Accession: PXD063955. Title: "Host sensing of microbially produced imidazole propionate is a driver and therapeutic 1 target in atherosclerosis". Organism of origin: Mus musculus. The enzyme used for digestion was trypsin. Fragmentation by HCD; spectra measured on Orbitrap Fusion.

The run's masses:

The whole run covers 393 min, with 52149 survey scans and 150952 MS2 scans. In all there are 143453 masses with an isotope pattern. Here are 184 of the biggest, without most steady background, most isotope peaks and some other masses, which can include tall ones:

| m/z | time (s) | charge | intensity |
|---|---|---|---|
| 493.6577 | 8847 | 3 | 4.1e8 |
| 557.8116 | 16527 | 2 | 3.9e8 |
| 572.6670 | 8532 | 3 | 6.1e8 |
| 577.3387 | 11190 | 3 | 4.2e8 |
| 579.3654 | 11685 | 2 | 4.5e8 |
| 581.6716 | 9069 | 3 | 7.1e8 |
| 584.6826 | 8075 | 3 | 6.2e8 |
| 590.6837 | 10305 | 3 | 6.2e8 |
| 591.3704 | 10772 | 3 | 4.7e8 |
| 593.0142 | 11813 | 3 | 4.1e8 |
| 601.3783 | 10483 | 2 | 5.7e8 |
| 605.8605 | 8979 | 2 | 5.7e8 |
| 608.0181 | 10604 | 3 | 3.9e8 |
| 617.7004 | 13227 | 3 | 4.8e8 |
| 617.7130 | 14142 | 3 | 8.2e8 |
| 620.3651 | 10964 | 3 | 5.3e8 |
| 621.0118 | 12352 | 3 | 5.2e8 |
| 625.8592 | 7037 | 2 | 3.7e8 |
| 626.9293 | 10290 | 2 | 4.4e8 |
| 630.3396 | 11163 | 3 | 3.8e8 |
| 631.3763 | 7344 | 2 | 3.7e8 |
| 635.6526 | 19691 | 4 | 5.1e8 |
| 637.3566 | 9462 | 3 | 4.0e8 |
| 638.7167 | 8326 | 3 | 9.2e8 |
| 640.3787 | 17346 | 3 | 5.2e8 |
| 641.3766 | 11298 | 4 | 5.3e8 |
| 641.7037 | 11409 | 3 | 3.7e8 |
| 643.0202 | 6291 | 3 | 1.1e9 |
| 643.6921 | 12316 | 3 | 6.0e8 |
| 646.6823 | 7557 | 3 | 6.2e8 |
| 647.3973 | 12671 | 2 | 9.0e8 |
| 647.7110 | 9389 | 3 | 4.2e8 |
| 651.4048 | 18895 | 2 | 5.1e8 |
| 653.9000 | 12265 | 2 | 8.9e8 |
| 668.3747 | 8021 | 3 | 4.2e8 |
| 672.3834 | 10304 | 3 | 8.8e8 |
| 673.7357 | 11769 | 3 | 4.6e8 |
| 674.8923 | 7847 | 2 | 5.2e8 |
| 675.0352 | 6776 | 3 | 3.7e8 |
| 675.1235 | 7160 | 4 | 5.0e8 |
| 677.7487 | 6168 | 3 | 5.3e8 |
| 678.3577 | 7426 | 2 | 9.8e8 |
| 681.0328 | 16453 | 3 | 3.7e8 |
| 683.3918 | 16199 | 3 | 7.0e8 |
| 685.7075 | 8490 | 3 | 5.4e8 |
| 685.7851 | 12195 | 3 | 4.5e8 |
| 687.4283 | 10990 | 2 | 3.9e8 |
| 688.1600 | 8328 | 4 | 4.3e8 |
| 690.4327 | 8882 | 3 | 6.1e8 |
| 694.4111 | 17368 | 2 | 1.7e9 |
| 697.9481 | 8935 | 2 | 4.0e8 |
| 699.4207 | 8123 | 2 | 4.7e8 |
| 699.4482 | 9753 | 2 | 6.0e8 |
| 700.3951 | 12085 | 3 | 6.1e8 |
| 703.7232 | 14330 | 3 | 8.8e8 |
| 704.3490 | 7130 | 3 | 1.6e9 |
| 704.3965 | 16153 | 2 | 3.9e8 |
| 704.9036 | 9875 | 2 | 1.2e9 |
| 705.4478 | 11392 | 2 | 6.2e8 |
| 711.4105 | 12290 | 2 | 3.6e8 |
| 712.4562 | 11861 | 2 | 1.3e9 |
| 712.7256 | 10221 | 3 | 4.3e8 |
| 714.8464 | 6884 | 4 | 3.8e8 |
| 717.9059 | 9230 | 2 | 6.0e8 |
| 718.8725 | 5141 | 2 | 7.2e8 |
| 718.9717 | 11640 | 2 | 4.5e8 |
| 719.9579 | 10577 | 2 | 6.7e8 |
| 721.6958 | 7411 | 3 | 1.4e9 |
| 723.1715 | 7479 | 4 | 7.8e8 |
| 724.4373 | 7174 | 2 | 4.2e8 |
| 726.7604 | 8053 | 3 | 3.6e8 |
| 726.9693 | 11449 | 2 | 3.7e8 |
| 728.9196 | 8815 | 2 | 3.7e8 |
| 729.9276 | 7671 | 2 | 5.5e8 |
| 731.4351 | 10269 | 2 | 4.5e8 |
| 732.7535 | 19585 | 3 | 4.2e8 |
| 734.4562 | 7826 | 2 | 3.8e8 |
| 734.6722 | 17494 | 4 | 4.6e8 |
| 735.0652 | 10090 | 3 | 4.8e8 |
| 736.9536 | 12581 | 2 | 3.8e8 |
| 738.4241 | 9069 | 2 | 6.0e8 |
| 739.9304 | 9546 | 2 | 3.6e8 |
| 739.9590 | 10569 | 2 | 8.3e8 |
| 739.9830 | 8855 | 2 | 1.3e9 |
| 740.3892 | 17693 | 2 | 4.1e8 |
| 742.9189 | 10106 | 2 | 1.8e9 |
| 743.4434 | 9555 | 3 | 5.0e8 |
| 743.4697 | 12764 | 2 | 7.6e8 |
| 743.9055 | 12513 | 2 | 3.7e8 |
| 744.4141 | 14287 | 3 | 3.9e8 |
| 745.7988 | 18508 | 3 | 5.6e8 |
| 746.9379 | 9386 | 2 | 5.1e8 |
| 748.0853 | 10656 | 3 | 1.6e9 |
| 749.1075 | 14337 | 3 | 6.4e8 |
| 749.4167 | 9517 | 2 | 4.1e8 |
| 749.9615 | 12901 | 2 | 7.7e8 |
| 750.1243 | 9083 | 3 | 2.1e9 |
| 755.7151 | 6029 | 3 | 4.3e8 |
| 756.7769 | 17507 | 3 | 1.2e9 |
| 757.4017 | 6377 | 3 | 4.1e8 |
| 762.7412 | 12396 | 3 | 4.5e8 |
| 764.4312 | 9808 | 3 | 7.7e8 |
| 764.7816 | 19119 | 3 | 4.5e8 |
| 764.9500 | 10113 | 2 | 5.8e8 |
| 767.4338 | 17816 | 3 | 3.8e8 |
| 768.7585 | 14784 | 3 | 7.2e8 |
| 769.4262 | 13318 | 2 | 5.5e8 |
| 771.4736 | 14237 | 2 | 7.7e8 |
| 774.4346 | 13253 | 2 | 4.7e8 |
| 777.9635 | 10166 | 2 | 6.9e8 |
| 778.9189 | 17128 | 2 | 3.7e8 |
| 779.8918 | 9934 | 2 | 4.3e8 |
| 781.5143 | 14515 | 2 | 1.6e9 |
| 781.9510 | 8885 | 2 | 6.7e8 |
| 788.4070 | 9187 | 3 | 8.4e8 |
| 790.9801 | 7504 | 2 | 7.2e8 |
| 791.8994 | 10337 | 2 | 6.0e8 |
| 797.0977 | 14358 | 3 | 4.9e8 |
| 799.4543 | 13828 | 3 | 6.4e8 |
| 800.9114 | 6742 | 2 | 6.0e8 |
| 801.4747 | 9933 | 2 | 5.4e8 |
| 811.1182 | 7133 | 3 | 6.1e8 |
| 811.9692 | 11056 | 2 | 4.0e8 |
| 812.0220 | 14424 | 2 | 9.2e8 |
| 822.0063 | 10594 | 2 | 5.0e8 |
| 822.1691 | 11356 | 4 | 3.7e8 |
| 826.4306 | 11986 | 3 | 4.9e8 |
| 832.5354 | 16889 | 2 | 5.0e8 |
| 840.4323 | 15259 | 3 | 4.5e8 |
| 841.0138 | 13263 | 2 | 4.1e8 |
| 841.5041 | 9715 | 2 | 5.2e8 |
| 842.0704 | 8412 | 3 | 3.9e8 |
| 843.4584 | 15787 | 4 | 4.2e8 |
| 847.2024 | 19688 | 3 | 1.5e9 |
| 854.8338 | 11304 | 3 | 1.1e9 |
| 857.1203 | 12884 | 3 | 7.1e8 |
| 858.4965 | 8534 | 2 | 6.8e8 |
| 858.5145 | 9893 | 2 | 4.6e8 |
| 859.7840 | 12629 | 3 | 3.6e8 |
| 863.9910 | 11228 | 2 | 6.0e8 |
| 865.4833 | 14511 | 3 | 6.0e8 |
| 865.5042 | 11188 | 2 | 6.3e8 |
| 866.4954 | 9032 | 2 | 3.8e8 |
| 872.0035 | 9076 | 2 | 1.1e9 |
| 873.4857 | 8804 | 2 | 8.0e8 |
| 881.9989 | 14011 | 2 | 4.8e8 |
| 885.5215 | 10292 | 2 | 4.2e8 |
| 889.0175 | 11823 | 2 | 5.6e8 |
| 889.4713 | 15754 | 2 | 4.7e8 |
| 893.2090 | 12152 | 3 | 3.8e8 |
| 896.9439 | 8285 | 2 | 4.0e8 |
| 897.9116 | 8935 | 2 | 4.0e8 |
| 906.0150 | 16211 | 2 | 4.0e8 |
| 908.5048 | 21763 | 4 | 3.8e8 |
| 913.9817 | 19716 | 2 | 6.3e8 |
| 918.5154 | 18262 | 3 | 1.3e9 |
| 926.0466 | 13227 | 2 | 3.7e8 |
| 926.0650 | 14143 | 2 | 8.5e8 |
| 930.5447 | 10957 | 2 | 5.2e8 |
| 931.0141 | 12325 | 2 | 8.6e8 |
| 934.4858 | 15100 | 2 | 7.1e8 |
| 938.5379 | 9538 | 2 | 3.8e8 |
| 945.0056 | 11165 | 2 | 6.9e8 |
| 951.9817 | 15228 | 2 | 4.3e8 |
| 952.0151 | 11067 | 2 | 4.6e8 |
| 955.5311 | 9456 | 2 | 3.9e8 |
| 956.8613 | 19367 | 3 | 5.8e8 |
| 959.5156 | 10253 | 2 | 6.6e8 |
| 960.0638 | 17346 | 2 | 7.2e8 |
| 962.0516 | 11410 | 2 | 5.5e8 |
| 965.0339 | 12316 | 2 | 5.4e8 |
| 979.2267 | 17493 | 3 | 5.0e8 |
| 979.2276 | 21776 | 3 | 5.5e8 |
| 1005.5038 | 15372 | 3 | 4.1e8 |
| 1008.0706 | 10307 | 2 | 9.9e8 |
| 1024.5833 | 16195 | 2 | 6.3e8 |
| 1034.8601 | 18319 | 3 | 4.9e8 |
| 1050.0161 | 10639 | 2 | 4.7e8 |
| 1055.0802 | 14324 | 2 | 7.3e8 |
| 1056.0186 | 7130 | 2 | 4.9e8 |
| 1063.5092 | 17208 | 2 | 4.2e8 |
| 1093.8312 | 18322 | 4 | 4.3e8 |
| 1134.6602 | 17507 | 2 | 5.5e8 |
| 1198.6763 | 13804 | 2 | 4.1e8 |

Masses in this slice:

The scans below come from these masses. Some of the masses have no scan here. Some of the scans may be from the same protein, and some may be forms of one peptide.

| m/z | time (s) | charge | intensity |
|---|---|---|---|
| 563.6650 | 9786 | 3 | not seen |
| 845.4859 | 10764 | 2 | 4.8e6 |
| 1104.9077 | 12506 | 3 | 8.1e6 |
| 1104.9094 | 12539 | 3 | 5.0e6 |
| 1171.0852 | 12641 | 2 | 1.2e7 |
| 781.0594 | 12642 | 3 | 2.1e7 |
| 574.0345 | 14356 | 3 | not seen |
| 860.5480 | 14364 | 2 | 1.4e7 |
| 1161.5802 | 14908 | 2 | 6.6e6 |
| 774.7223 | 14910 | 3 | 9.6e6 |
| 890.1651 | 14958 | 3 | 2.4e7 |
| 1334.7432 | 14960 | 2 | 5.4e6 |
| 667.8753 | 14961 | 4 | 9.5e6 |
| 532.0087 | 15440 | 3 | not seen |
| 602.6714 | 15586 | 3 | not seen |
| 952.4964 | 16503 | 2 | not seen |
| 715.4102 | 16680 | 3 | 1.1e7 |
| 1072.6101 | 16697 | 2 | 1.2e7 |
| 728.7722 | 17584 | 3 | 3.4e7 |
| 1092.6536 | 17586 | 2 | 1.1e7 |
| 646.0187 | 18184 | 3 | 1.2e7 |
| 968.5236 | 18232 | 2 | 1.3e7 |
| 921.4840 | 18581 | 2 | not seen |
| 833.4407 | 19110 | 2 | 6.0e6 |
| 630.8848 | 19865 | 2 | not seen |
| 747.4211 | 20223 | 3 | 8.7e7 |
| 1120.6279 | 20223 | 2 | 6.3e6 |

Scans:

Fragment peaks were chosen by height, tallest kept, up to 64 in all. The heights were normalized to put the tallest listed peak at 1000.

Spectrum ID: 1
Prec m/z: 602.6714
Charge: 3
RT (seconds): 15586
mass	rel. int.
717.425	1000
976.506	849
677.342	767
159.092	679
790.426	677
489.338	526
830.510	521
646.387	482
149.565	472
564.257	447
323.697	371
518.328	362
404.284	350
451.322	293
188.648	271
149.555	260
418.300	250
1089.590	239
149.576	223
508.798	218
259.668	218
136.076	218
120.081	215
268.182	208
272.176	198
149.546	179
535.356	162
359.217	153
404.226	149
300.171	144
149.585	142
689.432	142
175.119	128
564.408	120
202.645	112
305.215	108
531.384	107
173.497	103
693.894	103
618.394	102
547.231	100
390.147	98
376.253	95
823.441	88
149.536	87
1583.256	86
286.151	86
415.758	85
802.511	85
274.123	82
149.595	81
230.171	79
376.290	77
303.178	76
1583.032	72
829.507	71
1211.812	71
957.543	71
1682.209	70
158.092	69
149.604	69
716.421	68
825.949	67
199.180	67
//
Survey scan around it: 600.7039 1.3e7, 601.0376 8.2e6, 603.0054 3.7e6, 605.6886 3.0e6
Assignment: [+304.2071]-VNQAIWLLC[+57.0215]TGAR (confident)
Fragment assignments: [(717.43, "b4"), (976.51, "y8"), (677.34, "y6"), (159.09, "imm(W)"), (790.43, "y7"), (830.51, "b5"), (646.39, "b3"), (564.26, "y5"), (518.33, "b2"), (404.28, "b1"), (1089.59, "y9"), (272.18, "internal IW-28"), (404.23, "y4"), (300.17, "internal IW"), (689.43, "a4"), (175.12, "y1"), (305.22, "tag ion"), (618.39, "a3"), (547.23, "y5-17"), (390.15, "internal C[+57.0215]TGA"), (286.15, "y3-17"), (802.51, "a5"), (274.12, "internal LC[+57.0215]"), (376.29, "a1"), (303.18, "y3"), (158.09, "y1-17")]

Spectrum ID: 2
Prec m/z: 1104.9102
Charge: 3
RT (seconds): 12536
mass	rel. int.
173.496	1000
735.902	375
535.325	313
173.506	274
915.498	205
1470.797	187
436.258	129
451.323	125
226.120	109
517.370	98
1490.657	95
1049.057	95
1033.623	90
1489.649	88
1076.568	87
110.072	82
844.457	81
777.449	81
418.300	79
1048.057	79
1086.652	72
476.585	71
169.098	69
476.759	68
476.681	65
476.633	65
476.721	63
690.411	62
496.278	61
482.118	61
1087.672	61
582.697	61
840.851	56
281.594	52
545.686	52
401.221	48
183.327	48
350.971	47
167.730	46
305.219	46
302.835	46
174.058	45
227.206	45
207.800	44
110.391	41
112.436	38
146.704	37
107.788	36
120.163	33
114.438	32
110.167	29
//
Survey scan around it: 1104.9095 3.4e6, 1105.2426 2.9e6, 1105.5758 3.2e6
Assignment: [+304.2071]-MVPPDAPSSVSTGSPQPPSFTYAQQK[+304.2071] (possible)
Fragment assignments: [(735.90, "y10^2"), (535.33, "b2"), (915.50, "b6"), (1470.80, "y10"), (436.26, "b1"), (451.32, "y1"), (844.46, "b5"), (690.41, "y3-17")]

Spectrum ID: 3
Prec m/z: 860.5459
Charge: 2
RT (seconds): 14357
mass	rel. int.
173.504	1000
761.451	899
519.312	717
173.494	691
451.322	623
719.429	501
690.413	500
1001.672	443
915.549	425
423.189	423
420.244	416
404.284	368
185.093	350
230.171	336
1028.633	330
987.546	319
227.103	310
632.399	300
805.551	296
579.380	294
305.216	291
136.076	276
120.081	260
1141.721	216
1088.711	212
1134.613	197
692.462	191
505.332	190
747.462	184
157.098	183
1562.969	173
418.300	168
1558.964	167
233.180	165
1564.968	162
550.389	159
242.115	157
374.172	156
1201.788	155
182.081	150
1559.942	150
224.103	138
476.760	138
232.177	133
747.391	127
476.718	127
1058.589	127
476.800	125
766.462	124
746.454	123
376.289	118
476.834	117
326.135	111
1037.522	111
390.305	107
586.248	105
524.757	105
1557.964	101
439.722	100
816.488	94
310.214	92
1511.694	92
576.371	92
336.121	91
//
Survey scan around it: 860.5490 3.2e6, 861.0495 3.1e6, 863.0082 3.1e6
Assignment: [+304.2071]-VDISPVLLQK[+304.2071] (confident)
Fragment assignments: [(519.31, "b2"), (451.32, "y1"), (719.43, "b4"), (1001.67, "y6"), (915.55, "b6"), (404.28, "b1"), (1028.63, "b7"), (632.40, "b3"), (805.55, "y4"), (579.38, "y2"), (305.22, "tag ion"), (1141.72, "b8"), (1088.71, "y7"), (692.46, "y3"), (1201.79, "y8"), (376.29, "a1"), (816.49, "b5"), (310.21, "internal PVL")]

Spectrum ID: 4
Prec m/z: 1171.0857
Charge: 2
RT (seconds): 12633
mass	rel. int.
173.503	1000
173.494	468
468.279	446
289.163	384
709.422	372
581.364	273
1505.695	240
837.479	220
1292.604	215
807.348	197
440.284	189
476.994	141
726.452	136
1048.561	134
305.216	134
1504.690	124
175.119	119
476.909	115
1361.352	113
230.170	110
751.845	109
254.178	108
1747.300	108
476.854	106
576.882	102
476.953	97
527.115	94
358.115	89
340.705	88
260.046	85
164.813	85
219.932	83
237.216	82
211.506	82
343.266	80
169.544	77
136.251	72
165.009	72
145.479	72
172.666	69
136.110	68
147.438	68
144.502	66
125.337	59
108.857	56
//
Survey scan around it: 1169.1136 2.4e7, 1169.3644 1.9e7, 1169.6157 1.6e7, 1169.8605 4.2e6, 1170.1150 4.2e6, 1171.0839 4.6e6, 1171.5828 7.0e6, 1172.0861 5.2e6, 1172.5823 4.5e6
Assignment: [+304.2071]-YLQQPDC[+57.0215]LLVGTNMDNR (confident)
Fragment assignments: [(468.28, "b1"), (289.16, "y2"), (709.42, "b3"), (581.36, "b2"), (837.48, "b4"), (1292.60, "y11"), (807.35, "y7"), (440.28, "a1"), (305.22, "tag ion"), (1504.69, "y13"), (175.12, "y1")]

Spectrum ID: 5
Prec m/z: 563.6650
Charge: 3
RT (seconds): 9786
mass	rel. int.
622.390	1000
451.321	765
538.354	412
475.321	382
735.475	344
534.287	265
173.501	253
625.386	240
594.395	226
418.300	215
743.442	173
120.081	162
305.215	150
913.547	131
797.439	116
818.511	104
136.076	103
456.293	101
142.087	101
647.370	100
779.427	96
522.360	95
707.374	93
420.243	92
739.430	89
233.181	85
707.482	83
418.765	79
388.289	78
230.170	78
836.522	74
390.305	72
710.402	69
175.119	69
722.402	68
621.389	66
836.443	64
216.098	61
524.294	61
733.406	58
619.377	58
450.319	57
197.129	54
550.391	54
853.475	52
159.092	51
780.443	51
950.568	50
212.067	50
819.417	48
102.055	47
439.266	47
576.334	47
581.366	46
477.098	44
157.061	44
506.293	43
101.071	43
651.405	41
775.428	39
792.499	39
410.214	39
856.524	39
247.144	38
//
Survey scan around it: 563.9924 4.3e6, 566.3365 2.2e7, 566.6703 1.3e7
Assignment: [+304.2071]-LGFITNNSSK[+304.2071] (confident)
Fragment assignments: [(622.39, "b3"), (451.32, "y1"), (538.35, "y2"), (475.32, "b2"), (735.48, "b4"), (625.39, "y3"), (594.40, "a3"), (418.30, "b1"), (120.08, "imm(F)"), (305.22, "tag ion"), (818.51, "b5-18"), (739.43, "y4"), (707.48, "a4"), (836.52, "b5"), (390.31, "a1"), (722.40, "y4-17"), (836.44, "y5-17"), (216.10, "internal TN"), (853.48, "y5"), (950.57, "b6")]

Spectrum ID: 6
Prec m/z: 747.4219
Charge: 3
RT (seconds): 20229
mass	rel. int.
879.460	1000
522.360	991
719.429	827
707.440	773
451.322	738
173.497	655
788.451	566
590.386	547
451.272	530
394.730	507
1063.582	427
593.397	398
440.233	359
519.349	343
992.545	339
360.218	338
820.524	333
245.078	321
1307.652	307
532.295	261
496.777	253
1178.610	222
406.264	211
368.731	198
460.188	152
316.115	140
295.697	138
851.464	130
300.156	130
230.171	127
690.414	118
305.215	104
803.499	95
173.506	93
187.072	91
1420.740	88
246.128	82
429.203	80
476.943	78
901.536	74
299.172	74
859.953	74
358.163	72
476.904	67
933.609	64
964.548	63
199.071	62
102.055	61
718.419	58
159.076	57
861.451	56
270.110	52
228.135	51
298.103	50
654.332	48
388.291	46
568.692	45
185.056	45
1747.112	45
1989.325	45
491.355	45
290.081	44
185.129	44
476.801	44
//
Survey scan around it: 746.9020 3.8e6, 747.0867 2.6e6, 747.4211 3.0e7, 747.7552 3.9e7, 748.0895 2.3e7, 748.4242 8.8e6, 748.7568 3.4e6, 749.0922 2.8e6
Assignment: [+304.2071]-TIAEC[+57.0215]LADELINAAK[+304.2071] (confident)
Fragment assignments: [(879.46, "b5"), (522.36, "y2"), (719.43, "b4"), (707.44, "y4"), (451.32, "y1"), (590.39, "b3"), (1063.58, "b7"), (593.40, "y3"), (519.35, "b2"), (992.55, "b6"), (820.52, "y5"), (245.08, "internal DE"), (1307.65, "b9"), (1178.61, "b8"), (406.26, "b1"), (460.19, "internal C[+57.0215]LAD"), (316.12, "internal ADE"), (851.46, "a5"), (300.16, "internal LAD"), (690.41, "y4-17"), (305.22, "tag ion"), (803.50, "y5-17"), (187.07, "internal AD"), (1420.74, "b10"), (429.20, "internal LADE"), (299.17, "internal INA"), (358.16, "internal DEL"), (933.61, "y6"), (964.55, "a6"), (102.06, "imm(E)"), (159.08, "internal AD-28"), (228.14, "internal IN"), (298.10, "internal ADE-18"), (491.36, "a2"), (290.08, "internal EC[+57.0215]"), (185.13, "internal IA")]

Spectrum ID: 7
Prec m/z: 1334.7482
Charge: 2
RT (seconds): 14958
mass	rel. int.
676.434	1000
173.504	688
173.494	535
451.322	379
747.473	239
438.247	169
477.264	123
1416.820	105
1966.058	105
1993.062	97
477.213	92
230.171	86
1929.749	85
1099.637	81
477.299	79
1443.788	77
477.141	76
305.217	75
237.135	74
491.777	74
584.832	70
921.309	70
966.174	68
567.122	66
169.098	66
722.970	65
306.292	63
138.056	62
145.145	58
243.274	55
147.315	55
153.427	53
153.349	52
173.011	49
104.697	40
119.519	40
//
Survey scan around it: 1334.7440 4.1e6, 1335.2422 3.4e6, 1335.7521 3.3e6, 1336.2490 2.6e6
Assignment: [+42.0106]-AAPRPPPAISVSVSAPAFYAPQK[+304.2071] (probable)
Fragment assignments: [(676.43, "y3"), (451.32, "y1"), (747.47, "y4"), (438.25, "b4"), (1993.06, "b20"), (1099.64, "b11"), (305.22, "tag ion"), (584.83, "b12-18^2"), (169.10, "internal AP")]

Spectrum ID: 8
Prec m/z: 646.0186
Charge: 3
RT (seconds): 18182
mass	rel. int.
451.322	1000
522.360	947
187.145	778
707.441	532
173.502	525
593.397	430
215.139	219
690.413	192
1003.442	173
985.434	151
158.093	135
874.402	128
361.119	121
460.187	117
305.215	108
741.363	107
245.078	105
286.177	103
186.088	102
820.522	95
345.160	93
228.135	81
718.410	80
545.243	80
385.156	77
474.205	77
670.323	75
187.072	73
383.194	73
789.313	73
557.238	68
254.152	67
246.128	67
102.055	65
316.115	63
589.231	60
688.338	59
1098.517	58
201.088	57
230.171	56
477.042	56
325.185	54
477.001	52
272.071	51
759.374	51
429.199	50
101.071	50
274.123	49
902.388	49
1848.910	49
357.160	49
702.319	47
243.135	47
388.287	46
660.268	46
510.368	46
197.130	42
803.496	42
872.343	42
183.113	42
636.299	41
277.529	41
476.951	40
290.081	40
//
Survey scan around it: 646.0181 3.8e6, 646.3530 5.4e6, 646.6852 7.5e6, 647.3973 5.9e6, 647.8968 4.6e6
Compared with scan 6, this peptide measures about 304.21 Da lighter. Recurring here: that scan's y1, y2, y3, y4 and y5. Shifted by that mass: that scan's b2 to 215.14, b3 to 286.18, b6 to 688.34, b7 to 759.37, b8 to 874.40.
Assignment: TIAEC[+57.0215]LADELINAAK[+304.2071] (confident)
Fragment assignments: [(451.32, "y1"), (522.36, "y2"), (187.15, "a2"), (707.44, "y4"), (593.40, "y3"), (215.14, "b2"), (690.41, "y4-17"), (1003.44, "b9"), (985.43, "b9-18"), (158.09, "internal NA-28"), (874.40, "b8"), (361.12, "internal AEC[+57.0215]"), (460.19, "internal C[+57.0215]LAD"), (305.22, "tag ion"), (741.36, "b7-18"), (245.08, "internal DE"), (286.18, "b3"), (186.09, "internal NA"), (820.52, "y5"), (345.16, "internal C[+57.0215]LA"), (228.14, "internal IN"), (474.21, "internal IAEC[+57.0215]"), (670.32, "b6-18"), (187.07, "internal AD"), (557.24, "b5-18"), (246.13, "internal C[+57.0215]L-28"), (102.06, "imm(E)"), (316.12, "internal ADE"), (688.34, "b6"), (1098.52, "b10-18"), (201.09, "internal AE"), (272.07, "internal EC[+57.0215]-18"), (759.37, "b7"), (429.20, "internal LADE"), (274.12, "internal C[+57.0215]L"), (243.14, "internal EL"), (197.13, "b2-18"), (803.50, "y5-17"), (290.08, "internal EC[+57.0215]")]

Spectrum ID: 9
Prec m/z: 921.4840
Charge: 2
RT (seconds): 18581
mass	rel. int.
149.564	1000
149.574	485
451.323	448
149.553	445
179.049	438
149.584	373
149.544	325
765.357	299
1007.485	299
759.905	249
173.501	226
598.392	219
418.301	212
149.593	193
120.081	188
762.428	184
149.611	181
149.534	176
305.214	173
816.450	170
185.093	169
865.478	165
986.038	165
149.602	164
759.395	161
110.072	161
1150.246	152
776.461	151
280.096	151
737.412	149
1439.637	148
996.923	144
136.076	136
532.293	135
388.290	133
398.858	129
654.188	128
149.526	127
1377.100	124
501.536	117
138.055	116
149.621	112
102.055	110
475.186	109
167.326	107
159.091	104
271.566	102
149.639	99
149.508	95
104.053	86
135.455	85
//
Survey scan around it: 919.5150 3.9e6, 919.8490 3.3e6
Assignment: unidentified

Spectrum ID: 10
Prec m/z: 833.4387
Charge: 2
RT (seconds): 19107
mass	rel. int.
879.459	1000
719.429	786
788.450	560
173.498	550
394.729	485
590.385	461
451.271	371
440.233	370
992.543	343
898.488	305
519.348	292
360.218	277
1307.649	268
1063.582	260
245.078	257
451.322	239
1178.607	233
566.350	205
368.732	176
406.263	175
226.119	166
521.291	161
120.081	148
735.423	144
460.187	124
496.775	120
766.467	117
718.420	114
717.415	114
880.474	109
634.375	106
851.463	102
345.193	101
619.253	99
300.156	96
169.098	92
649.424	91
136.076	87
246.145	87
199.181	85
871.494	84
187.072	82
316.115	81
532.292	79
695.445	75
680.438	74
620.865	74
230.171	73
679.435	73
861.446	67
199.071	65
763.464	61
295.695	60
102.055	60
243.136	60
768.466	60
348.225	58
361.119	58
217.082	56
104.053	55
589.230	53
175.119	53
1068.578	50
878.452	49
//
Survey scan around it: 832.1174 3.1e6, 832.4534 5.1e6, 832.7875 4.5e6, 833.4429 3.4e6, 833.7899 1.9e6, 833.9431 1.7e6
Against scan 6, the neutral mass is about 574.38 Da lighter. Shared peaks include that scan's b2, b3, b4, b5, b6, b7, b8 and b9. Moved by the same mass: scan 6's y5 to 246.15 (y2 here).
Assignment: [+304.2071]-TIAEC[+57.0215]LADELIN (confident)
Fragment assignments: [(879.46, "b5"), (719.43, "b4"), (590.39, "b3"), (992.54, "b6"), (519.35, "b2"), (1307.65, "b9"), (1063.58, "b7"), (1178.61, "b8"), (406.26, "b1"), (460.19, "internal C[+57.0215]LAD"), (851.46, "a5"), (300.16, "internal LAD"), (246.15, "y2"), (316.12, "internal ADE"), (861.45, "b5-18"), (102.06, "imm(E)"), (361.12, "internal AEC[+57.0215]")]

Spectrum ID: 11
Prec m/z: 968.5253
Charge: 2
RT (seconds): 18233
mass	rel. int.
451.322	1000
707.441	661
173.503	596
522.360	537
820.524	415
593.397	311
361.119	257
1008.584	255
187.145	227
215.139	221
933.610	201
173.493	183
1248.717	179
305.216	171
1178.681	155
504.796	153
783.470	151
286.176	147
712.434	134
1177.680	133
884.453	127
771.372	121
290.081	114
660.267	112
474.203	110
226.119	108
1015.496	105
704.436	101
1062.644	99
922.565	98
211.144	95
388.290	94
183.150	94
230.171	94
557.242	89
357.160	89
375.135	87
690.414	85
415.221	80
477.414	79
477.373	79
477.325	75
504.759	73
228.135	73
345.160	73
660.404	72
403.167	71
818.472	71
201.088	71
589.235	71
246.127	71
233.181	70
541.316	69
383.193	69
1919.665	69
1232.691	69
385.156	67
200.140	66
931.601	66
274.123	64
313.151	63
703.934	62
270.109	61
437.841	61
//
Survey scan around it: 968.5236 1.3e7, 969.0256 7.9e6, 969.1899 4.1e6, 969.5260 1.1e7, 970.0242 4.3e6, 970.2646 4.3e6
Same neutral mass as scan 8, at another charge. The peaks in common include that scan's b2, b3, y1, y2, y3, y4 and y5.
Assignment: TIAEC[+57.0215]LADELINAAK[+304.2071] (confident)
Fragment assignments: [(451.32, "y1"), (707.44, "y4"), (522.36, "y2"), (820.52, "y5"), (593.40, "y3"), (361.12, "internal AEC[+57.0215]"), (187.15, "a2"), (215.14, "b2"), (933.61, "y6"), (1248.72, "y9"), (305.22, "tag ion"), (1178.68, "y8 13C"), (286.18, "b3"), (1177.68, "y8"), (290.08, "internal EC[+57.0215]"), (474.20, "internal IAEC[+57.0215]"), (1062.64, "y7"), (557.24, "b5-18"), (690.41, "y4-17"), (415.22, "b4"), (228.14, "internal IN"), (345.16, "internal C[+57.0215]LA"), (403.17, "internal EC[+57.0215]L"), (201.09, "internal AE"), (246.13, "internal C[+57.0215]L-28"), (385.16, "internal EC[+57.0215]L-18"), (200.14, "internal IN-28"), (274.12, "internal C[+57.0215]L")]

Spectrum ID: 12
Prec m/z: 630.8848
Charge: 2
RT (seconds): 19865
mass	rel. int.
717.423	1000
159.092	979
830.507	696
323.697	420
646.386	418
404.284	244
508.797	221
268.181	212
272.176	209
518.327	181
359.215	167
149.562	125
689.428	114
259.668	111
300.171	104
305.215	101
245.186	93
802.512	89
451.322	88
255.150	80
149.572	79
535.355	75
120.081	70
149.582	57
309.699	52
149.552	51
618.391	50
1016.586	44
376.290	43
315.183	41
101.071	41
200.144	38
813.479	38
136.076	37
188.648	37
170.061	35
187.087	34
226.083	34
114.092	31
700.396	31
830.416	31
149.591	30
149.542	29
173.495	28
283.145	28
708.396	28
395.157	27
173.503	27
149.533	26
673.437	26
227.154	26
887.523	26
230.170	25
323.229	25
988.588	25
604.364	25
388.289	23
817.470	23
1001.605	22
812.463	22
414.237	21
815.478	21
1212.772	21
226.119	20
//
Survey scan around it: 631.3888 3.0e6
Compared with scan 1, this peptide measures about 545.24 Da lighter. Shared peaks include that scan's b1, b2, b3, b4 and b5. Moved by the same mass: that scan's y7 to 245.19 (y2 here).
Assignment: [+304.2071]-VNQAIWLL (confident)
Fragment assignments: [(717.42, "b4"), (159.09, "imm(W)"), (830.51, "b5"), (646.39, "b3"), (404.28, "b1"), (272.18, "internal IW-28"), (518.33, "b2"), (689.43, "a4"), (300.17, "internal IW"), (305.22, "tag ion"), (245.19, "y2"), (802.51, "a5"), (618.39, "a3"), (1016.59, "b6"), (376.29, "a1"), (101.07, "imm(Q)"), (813.48, "b5-17"), (114.09, "y1-18"), (700.40, "b4-17"), (988.59, "a6")]

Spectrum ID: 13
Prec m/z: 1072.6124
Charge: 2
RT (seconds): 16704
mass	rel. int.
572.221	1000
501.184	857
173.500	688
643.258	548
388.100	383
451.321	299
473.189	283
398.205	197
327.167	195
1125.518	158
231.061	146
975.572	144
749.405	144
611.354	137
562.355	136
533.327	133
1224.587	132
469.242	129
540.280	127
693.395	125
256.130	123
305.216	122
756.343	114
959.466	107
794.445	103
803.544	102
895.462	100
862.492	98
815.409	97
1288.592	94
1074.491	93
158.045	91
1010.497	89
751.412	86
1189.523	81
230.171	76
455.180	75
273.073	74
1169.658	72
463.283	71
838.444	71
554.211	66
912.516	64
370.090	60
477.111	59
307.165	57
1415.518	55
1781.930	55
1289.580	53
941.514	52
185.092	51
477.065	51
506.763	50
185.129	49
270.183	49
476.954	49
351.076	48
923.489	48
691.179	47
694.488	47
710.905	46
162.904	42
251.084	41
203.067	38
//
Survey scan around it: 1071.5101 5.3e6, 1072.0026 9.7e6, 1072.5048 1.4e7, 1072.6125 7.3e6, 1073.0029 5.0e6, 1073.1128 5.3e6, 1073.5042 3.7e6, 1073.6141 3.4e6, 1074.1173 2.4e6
Assignment: [+304.2071]-LDTDILLGSTC[+57.0215]SLK[+304.2071] (probable)
Fragment assignments: [(451.32, "y1"), (975.57, "b6"), (749.41, "b4"), (533.33, "b2"), (305.22, "tag ion"), (794.45, "y4-17"), (862.49, "b5"), (1169.66, "y8"), (912.52, "y5")]

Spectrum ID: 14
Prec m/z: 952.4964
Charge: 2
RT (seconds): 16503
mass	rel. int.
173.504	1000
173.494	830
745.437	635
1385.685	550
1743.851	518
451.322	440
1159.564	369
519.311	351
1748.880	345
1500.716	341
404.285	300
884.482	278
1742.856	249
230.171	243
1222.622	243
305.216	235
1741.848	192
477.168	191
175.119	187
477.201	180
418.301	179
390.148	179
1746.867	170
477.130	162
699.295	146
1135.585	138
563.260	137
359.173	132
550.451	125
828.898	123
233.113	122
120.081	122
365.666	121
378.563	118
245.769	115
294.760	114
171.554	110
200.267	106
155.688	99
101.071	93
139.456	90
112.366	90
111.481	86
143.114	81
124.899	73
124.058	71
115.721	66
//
Assignment: [+304.2071]-VDYSGGFEPFNVLR (probable)
Fragment assignments: [(745.44, "y6"), (1385.69, "y12"), (1159.56, "b8"), (519.31, "b2"), (1500.72, "y13"), (404.29, "b1"), (1222.62, "y11"), (305.22, "tag ion"), (175.12, "y1"), (1135.59, "y10"), (359.17, "internal PFN"), (120.08, "imm(F)")]

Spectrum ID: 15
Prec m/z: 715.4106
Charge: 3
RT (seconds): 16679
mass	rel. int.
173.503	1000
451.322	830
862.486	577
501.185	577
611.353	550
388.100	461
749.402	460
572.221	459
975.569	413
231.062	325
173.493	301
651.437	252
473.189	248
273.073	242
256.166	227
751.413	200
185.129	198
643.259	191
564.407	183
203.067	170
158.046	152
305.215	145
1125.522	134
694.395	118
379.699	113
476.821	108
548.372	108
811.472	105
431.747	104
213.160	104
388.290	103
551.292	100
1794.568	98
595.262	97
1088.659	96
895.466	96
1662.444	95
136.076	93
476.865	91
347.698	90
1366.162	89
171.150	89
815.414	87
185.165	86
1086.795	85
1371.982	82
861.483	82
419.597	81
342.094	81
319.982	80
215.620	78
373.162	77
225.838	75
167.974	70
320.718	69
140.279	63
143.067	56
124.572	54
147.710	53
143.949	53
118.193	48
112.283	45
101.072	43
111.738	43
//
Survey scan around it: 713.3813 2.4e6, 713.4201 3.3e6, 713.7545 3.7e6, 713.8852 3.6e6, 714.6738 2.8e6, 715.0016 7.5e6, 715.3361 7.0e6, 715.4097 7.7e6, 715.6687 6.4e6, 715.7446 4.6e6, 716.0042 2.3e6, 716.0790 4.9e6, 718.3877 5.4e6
Same neutral mass as scan 13, in a different charge state and at about the same time. Recurring here: scan 13's b4, b5, b6 and y1.
Assignment: [+304.2071]-LDTDILLGSTC[+57.0215]SLK[+304.2071] (confident)
Fragment assignments: [(451.32, "y1"), (862.49, "b5"), (749.40, "b4"), (975.57, "b6"), (651.44, "y3"), (564.41, "y2"), (305.22, "tag ion"), (811.47, "y4"), (1088.66, "b7")]

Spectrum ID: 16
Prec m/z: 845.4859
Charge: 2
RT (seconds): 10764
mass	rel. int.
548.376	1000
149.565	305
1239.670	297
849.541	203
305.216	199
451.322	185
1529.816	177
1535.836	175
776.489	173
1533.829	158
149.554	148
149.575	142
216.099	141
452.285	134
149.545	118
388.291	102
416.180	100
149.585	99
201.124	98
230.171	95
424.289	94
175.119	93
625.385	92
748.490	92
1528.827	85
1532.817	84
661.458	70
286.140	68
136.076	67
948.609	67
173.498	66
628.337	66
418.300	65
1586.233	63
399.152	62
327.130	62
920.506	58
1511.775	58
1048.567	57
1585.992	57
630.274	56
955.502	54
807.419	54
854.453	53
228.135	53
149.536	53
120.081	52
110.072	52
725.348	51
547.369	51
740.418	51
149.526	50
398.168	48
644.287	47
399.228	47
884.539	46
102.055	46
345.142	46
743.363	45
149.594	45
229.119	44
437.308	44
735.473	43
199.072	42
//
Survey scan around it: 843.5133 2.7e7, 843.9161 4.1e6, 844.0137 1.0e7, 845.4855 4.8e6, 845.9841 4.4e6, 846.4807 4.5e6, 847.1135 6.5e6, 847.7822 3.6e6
Compared with scan 5, this peptide measures about 0.98 Da heavier. The peaks in common include scan 5's b1, b4, y1 and y3. Shifted by that mass: scan 5's y4 to 740.42, y5 to 854.45.
Assignment: [+304.2071]-LGFITNN[+0.9840]SSK[+304.2071] (probable)
Fragment assignments: [(1239.67, "b9"), (305.22, "tag ion"), (451.32, "y1"), (625.39, "y3"), (628.34, "y9-17^2"), (418.30, "b1"), (1048.57, "b7-17"), (955.50, "y6"), (854.45, "y5"), (120.08, "imm(F)"), (740.42, "y4"), (735.47, "b4")]

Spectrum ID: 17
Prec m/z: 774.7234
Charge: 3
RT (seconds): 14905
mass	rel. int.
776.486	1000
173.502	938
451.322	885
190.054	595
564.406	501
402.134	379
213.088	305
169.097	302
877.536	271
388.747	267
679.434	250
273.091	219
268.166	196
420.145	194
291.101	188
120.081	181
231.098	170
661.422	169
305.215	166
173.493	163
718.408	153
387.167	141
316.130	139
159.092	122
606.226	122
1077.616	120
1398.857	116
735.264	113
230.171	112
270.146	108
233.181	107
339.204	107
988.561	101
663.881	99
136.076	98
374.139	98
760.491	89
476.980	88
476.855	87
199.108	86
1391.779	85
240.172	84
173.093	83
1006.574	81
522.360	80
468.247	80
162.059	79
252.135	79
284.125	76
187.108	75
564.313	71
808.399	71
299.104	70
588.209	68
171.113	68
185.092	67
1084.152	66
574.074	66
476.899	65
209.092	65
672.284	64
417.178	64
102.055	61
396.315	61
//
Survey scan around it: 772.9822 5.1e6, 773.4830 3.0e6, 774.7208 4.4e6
Assignment: [+42.0106]-M[+15.9949]TEWEAATPAVAETPDIK[+304.2071] (confident)
Fragment assignments: [(776.49, "y4"), (451.32, "y1"), (190.05, "b1"), (564.41, "y2"), (402.13, "b3-18"), (213.09, "internal PD"), (169.10, "internal PA"), (877.54, "y5"), (388.75, "y4^2"), (679.43, "y3"), (273.09, "b2-18"), (268.17, "internal PAV"), (420.15, "b3"), (291.10, "b2"), (231.10, "internal TE"), (661.42, "y3-18"), (305.22, "tag ion"), (387.17, "internal WEA"), (316.13, "internal EW"), (159.09, "imm(W)"), (606.23, "b4"), (1077.62, "y7"), (735.26, "b5"), (270.15, "internal ATP"), (339.20, "internal PAVA"), (988.56, "y6-18"), (663.88, "y10-18^2"), (199.11, "internal TP"), (173.09, "internal AT"), (1006.57, "y6"), (468.25, "internal PAVAE"), (162.06, "a1"), (252.14, "internal ATP-18"), (588.21, "b4-18"), (171.11, "internal AV"), (185.09, "internal PD-28"), (417.18, "internal TEW"), (102.06, "imm(E)")]

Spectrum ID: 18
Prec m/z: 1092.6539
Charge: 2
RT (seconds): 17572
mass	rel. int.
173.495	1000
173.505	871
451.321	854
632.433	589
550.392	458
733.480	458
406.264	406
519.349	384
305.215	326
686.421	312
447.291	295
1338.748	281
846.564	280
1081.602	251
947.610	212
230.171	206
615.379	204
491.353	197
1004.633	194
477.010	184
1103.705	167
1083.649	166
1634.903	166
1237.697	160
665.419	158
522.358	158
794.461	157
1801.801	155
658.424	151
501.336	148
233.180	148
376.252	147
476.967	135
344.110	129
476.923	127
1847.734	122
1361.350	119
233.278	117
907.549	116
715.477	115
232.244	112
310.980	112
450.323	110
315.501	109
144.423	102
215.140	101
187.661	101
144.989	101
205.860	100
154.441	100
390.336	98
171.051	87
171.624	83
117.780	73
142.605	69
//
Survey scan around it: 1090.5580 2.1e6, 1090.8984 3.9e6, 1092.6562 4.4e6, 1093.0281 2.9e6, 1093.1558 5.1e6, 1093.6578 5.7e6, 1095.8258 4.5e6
Assignment: [+304.2071]-TILTLTGVSSLEDVK[+304.2071] (confident)
Fragment assignments: [(451.32, "y1"), (632.43, "b3"), (550.39, "y2"), (733.48, "b4"), (406.26, "b1"), (519.35, "b2"), (305.22, "tag ion"), (1338.75, "y10"), (846.56, "b5"), (1081.60, "y7"), (947.61, "b6"), (491.35, "a2"), (1004.63, "b7"), (1103.71, "b8"), (1083.65, "precursor-18^2"), (1634.90, "b13"), (1237.70, "y9"), (665.42, "y3"), (794.46, "y4"), (501.34, "b2-18"), (907.55, "y5"), (715.48, "b4-18"), (215.14, "internal LT")]

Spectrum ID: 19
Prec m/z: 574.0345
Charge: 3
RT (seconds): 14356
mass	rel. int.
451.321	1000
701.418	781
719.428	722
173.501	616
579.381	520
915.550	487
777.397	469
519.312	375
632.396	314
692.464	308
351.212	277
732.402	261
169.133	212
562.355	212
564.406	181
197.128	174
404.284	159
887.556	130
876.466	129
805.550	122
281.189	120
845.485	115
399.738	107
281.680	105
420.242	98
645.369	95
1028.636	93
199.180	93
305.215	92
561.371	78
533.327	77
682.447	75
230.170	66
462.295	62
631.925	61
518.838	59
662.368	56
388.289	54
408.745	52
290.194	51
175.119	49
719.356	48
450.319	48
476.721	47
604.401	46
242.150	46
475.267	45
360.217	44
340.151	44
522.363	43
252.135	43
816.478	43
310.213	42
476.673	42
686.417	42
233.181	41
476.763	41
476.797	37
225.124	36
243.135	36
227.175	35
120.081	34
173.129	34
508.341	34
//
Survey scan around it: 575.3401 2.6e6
Same neutral mass as scan 3, in a different charge state and at about the same time. Shared peaks include scan 3's b4, b5, b6, b7, y1, y2, y3 and y4.
Assignment: [+304.2071]-VDISPVLLQK[+304.2071] (confident)
Fragment assignments: [(451.32, "y1"), (701.42, "b4-18"), (719.43, "b4"), (579.38, "y2"), (915.55, "b6"), (519.31, "b2"), (632.40, "b3"), (692.46, "y3"), (169.13, "internal PV-28"), (562.36, "y2-17"), (197.13, "internal PV"), (404.28, "b1"), (887.56, "a6"), (805.55, "y4"), (281.68, "y2-17^2"), (1028.64, "b7"), (199.18, "internal LL-28"), (305.22, "tag ion"), (561.37, "y2-18"), (290.19, "y2^2"), (604.40, "a3"), (242.15, "internal LQ"), (816.48, "b5"), (310.21, "internal PVL"), (227.18, "internal LL")]

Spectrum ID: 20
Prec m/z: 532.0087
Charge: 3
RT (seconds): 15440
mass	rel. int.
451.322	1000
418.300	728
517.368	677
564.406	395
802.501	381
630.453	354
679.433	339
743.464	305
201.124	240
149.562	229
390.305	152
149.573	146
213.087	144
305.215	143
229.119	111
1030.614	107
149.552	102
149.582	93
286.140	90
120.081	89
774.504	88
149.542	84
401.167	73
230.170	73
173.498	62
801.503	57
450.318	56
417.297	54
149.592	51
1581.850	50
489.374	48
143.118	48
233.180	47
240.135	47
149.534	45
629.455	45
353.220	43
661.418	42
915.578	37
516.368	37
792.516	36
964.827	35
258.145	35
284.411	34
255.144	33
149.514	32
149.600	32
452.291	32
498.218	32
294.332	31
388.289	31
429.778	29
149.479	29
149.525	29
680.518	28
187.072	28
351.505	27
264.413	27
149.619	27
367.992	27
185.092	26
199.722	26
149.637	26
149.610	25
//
Assignment: not identified

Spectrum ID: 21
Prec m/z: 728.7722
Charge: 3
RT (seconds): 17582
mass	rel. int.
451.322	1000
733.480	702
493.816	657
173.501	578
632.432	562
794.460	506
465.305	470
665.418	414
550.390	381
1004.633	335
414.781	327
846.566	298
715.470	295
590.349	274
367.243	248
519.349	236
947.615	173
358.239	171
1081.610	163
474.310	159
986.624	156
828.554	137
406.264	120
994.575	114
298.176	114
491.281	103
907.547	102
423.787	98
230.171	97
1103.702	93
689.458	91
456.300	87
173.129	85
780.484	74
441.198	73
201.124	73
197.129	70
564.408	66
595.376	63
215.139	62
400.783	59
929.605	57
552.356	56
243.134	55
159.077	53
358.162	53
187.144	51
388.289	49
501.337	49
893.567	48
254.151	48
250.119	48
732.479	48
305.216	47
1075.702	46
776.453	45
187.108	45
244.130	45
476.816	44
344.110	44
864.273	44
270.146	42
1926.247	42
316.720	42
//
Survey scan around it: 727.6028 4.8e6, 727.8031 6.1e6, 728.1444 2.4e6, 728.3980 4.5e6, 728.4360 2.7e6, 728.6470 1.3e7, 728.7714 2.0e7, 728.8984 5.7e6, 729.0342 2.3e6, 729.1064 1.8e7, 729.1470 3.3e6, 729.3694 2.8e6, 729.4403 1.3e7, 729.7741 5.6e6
Same neutral mass as scan 18, at another charge and at about the same time. Shared peaks include that scan's b7, b8, y1, y2, y3, y4, y5 and y7.
Assignment: [+304.2071]-TILTLTGVSSLEDVK[+304.2071] (confident)
Fragment assignments: [(451.32, "y1"), (733.48, "b4"), (632.43, "b3"), (794.46, "y4"), (665.42, "y3"), (550.39, "y2"), (1004.63, "b7"), (846.57, "b5"), (715.47, "b4-18"), (519.35, "b2"), (947.62, "b6"), (1081.61, "y7"), (986.62, "b7-18"), (828.55, "b5-18"), (406.26, "b1"), (994.58, "y6"), (907.55, "y5"), (1103.70, "b8"), (173.13, "internal SL-28"), (201.12, "internal SL"), (197.13, "internal LT-18"), (215.14, "internal LT"), (929.61, "b6-18"), (243.13, "internal LE"), (159.08, "internal TG"), (358.16, "internal LED"), (187.14, "internal LT-28"), (501.34, "b2-18"), (305.22, "tag ion"), (1075.70, "a8"), (776.45, "y4-18"), (187.11, "internal VS"), (244.13, "internal GVS")]

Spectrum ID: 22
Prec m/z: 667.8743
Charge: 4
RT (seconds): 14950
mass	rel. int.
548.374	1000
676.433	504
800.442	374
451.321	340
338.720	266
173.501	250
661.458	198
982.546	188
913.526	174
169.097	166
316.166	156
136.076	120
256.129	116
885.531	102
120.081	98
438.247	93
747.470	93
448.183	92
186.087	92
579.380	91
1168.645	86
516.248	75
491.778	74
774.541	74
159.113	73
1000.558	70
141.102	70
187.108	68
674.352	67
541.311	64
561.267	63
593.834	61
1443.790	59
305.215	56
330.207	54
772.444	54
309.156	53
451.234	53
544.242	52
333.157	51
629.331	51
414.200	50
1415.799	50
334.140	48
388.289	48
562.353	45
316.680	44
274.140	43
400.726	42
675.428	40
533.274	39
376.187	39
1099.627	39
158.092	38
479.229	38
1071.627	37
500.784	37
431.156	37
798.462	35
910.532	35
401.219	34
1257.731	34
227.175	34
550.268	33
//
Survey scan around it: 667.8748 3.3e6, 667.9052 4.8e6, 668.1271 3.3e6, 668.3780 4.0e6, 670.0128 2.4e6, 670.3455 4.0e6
The same neutral mass as scan 7, at another charge and at about the same time. The peaks in common include that scan's b4, b11, y1, y3 and y4.
Assignment: [+42.0106]-AAPRPPPAISVSVSAPAFYAPQK[+304.2071] (confident)
Fragment assignments: [(676.43, "y3"), (800.44, "b8"), (451.32, "y1"), (338.72, "y3^2"), (982.55, "b10-18"), (913.53, "b9"), (169.10, "internal AP"), (316.17, "internal PAF"), (136.08, "imm(Y)"), (256.13, "internal SAP"), (885.53, "a9"), (120.08, "imm(F)"), (438.25, "b4"), (747.47, "y4"), (579.38, "y2"), (1168.65, "b12-18"), (491.78, "b10-18^2"), (159.11, "internal SV-28"), (1000.56, "b10"), (141.10, "internal AP-28"), (187.11, "internal SV"), (541.31, "b11-18^2"), (593.83, "b12^2"), (1443.79, "b15"), (305.22, "tag ion"), (330.21, "y3-17^2"), (772.44, "a8"), (1415.80, "a15"), (562.35, "y2-17"), (316.68, "b6^2"), (274.14, "internal SVS"), (400.73, "b8^2"), (1099.63, "b11"), (479.23, "internal PAFY"), (1071.63, "a11"), (500.78, "b10^2"), (910.53, "y5"), (550.27, "internal PAFYA")]

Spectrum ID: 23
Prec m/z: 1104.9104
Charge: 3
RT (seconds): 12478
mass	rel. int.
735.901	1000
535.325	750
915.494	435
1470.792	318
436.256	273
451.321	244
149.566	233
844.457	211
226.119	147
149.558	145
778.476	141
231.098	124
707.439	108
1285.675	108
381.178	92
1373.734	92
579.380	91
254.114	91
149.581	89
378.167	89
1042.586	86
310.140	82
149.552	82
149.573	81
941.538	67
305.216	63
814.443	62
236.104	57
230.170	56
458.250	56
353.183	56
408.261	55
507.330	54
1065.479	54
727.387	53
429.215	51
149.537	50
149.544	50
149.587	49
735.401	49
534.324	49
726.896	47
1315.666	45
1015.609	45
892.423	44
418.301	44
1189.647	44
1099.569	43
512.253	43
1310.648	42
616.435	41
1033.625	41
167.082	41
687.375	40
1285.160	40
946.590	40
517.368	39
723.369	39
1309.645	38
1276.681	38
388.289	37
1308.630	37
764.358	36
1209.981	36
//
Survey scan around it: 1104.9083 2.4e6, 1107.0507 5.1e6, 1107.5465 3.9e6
Assignment: [+304.2071]-MVPPDAPSSVSTGSPQPPSFTYAQQK[+304.2071] (confident)
Fragment assignments: [(735.90, "y10^2"), (535.33, "b2"), (915.49, "b6"), (1470.79, "y10"), (436.26, "b1"), (451.32, "y1"), (844.46, "b5"), (226.12, "internal PQ"), (778.48, "y4"), (707.44, "y3"), (1285.68, "b10"), (381.18, "internal PPDA"), (1373.73, "y9"), (579.38, "y2"), (1042.59, "y6"), (310.14, "internal PPD"), (941.54, "y5"), (305.22, "tag ion"), (408.26, "a1"), (507.33, "a2"), (727.39, "y10-17^2"), (429.22, "internal PPSF"), (726.90, "y10-18^2"), (1189.65, "y7"), (1099.57, "b8"), (687.38, "y9^2"), (1276.68, "y8")]

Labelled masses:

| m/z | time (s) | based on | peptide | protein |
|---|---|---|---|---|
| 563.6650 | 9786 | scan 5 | [+304.2071]-LGFITNNSSK[+304.2071] | Pgp |
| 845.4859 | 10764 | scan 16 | [+304.2071]-LGFITNN[+0.9840]SSK[+304.2071] | Pgp |
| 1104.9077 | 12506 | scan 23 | [+304.2071]-MVPPDAPSSVSTGSPQPPSFTYAQQK[+304.2071] | Zyx |
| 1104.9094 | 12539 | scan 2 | [+304.2071]-MVPPDAPSSVSTGSPQPPSFTYAQQK[+304.2071] (uncertain) | Zyx, if the peptide is right |
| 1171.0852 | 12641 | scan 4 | [+304.2071]-YLQQPDC[+57.0215]LLVGTNMDNR | Pgp |
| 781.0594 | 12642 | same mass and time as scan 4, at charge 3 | [+304.2071]-YLQQPDC[+57.0215]LLVGTNMDNR | Pgp |
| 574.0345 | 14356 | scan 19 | [+304.2071]-VDISPVLLQK[+304.2071] | Mre11 |
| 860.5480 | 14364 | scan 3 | [+304.2071]-VDISPVLLQK[+304.2071] | Mre11 |
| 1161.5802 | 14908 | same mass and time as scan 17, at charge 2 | [+42.0106]-M[+15.9949]TEWEAATPAVAETPDIK[+304.2071] | Rps5 |
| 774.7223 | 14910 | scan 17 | [+42.0106]-M[+15.9949]TEWEAATPAVAETPDIK[+304.2071] | Rps5 |
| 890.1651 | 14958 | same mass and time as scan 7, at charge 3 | [+42.0106]-AAPRPPPAISVSVSAPAFYAPQK[+304.2071] | Zyx |
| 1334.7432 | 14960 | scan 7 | [+42.0106]-AAPRPPPAISVSVSAPAFYAPQK[+304.2071] | Zyx |
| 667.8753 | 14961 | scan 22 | [+42.0106]-AAPRPPPAISVSVSAPAFYAPQK[+304.2071] | Zyx |
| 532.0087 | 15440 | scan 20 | unknown | - |
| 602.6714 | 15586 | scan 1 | [+304.2071]-VNQAIWLLC[+57.0215]TGAR | Rps5 |
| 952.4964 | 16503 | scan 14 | [+304.2071]-VDYSGGFEPFNVLR | Mre11 |
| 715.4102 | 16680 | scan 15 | [+304.2071]-LDTDILLGSTC[+57.0215]SLK[+304.2071] | Pgp |
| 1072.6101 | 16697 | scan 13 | [+304.2071]-LDTDILLGSTC[+57.0215]SLK[+304.2071] | Pgp |
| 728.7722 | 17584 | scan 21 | [+304.2071]-TILTLTGVSSLEDVK[+304.2071] | Pgp |
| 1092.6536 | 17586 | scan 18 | [+304.2071]-TILTLTGVSSLEDVK[+304.2071] | Pgp |
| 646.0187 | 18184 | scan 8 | TIAEC[+57.0215]LADELINAAK[+304.2071] | Rps5 |
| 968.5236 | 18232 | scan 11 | TIAEC[+57.0215]LADELINAAK[+304.2071] | Rps5 |
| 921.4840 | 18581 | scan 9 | unknown | - |
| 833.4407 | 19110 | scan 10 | [+304.2071]-TIAEC[+57.0215]LADELIN | Rps5 |
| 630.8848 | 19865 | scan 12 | [+304.2071]-VNQAIWLL | Rps5 |
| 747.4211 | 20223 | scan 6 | [+304.2071]-TIAEC[+57.0215]LADELINAAK[+304.2071] | Rps5 |
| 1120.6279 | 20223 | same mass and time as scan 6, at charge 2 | [+304.2071]-TIAEC[+57.0215]LADELINAAK[+304.2071] | Rps5 |

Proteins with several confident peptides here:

- Scans 1, 6, 8, 10, 11, 12 and 17: 5 peptides of Small ribosomal subunit protein uS7 (Rps5, P97461). These scans cover residues 1-18, 147-159 and 168-182 of its 204 residues.
- Scans 3, 14 and 19: 2 peptides of Double-strand break repair protein MRE11 (Mre11, Q61216). These scans cover residues 162-171 and 367-380 of its 706 residues.
- Scans 4, 5, 13, 15, 16, 18 and 21: 4 peptides of Glycerol-3-phosphate phosphatase (Pgp, Q8CHP8). These scans cover residues 63-72, 187-203 and 262-290 of its 321 residues.
- Scans 7, 22 and 23: 2 peptides of Zyxin (Zyx, Q62523). These scans cover residues 2-24 and 287-312 of its 564 residues. Scan 2 may belong here too.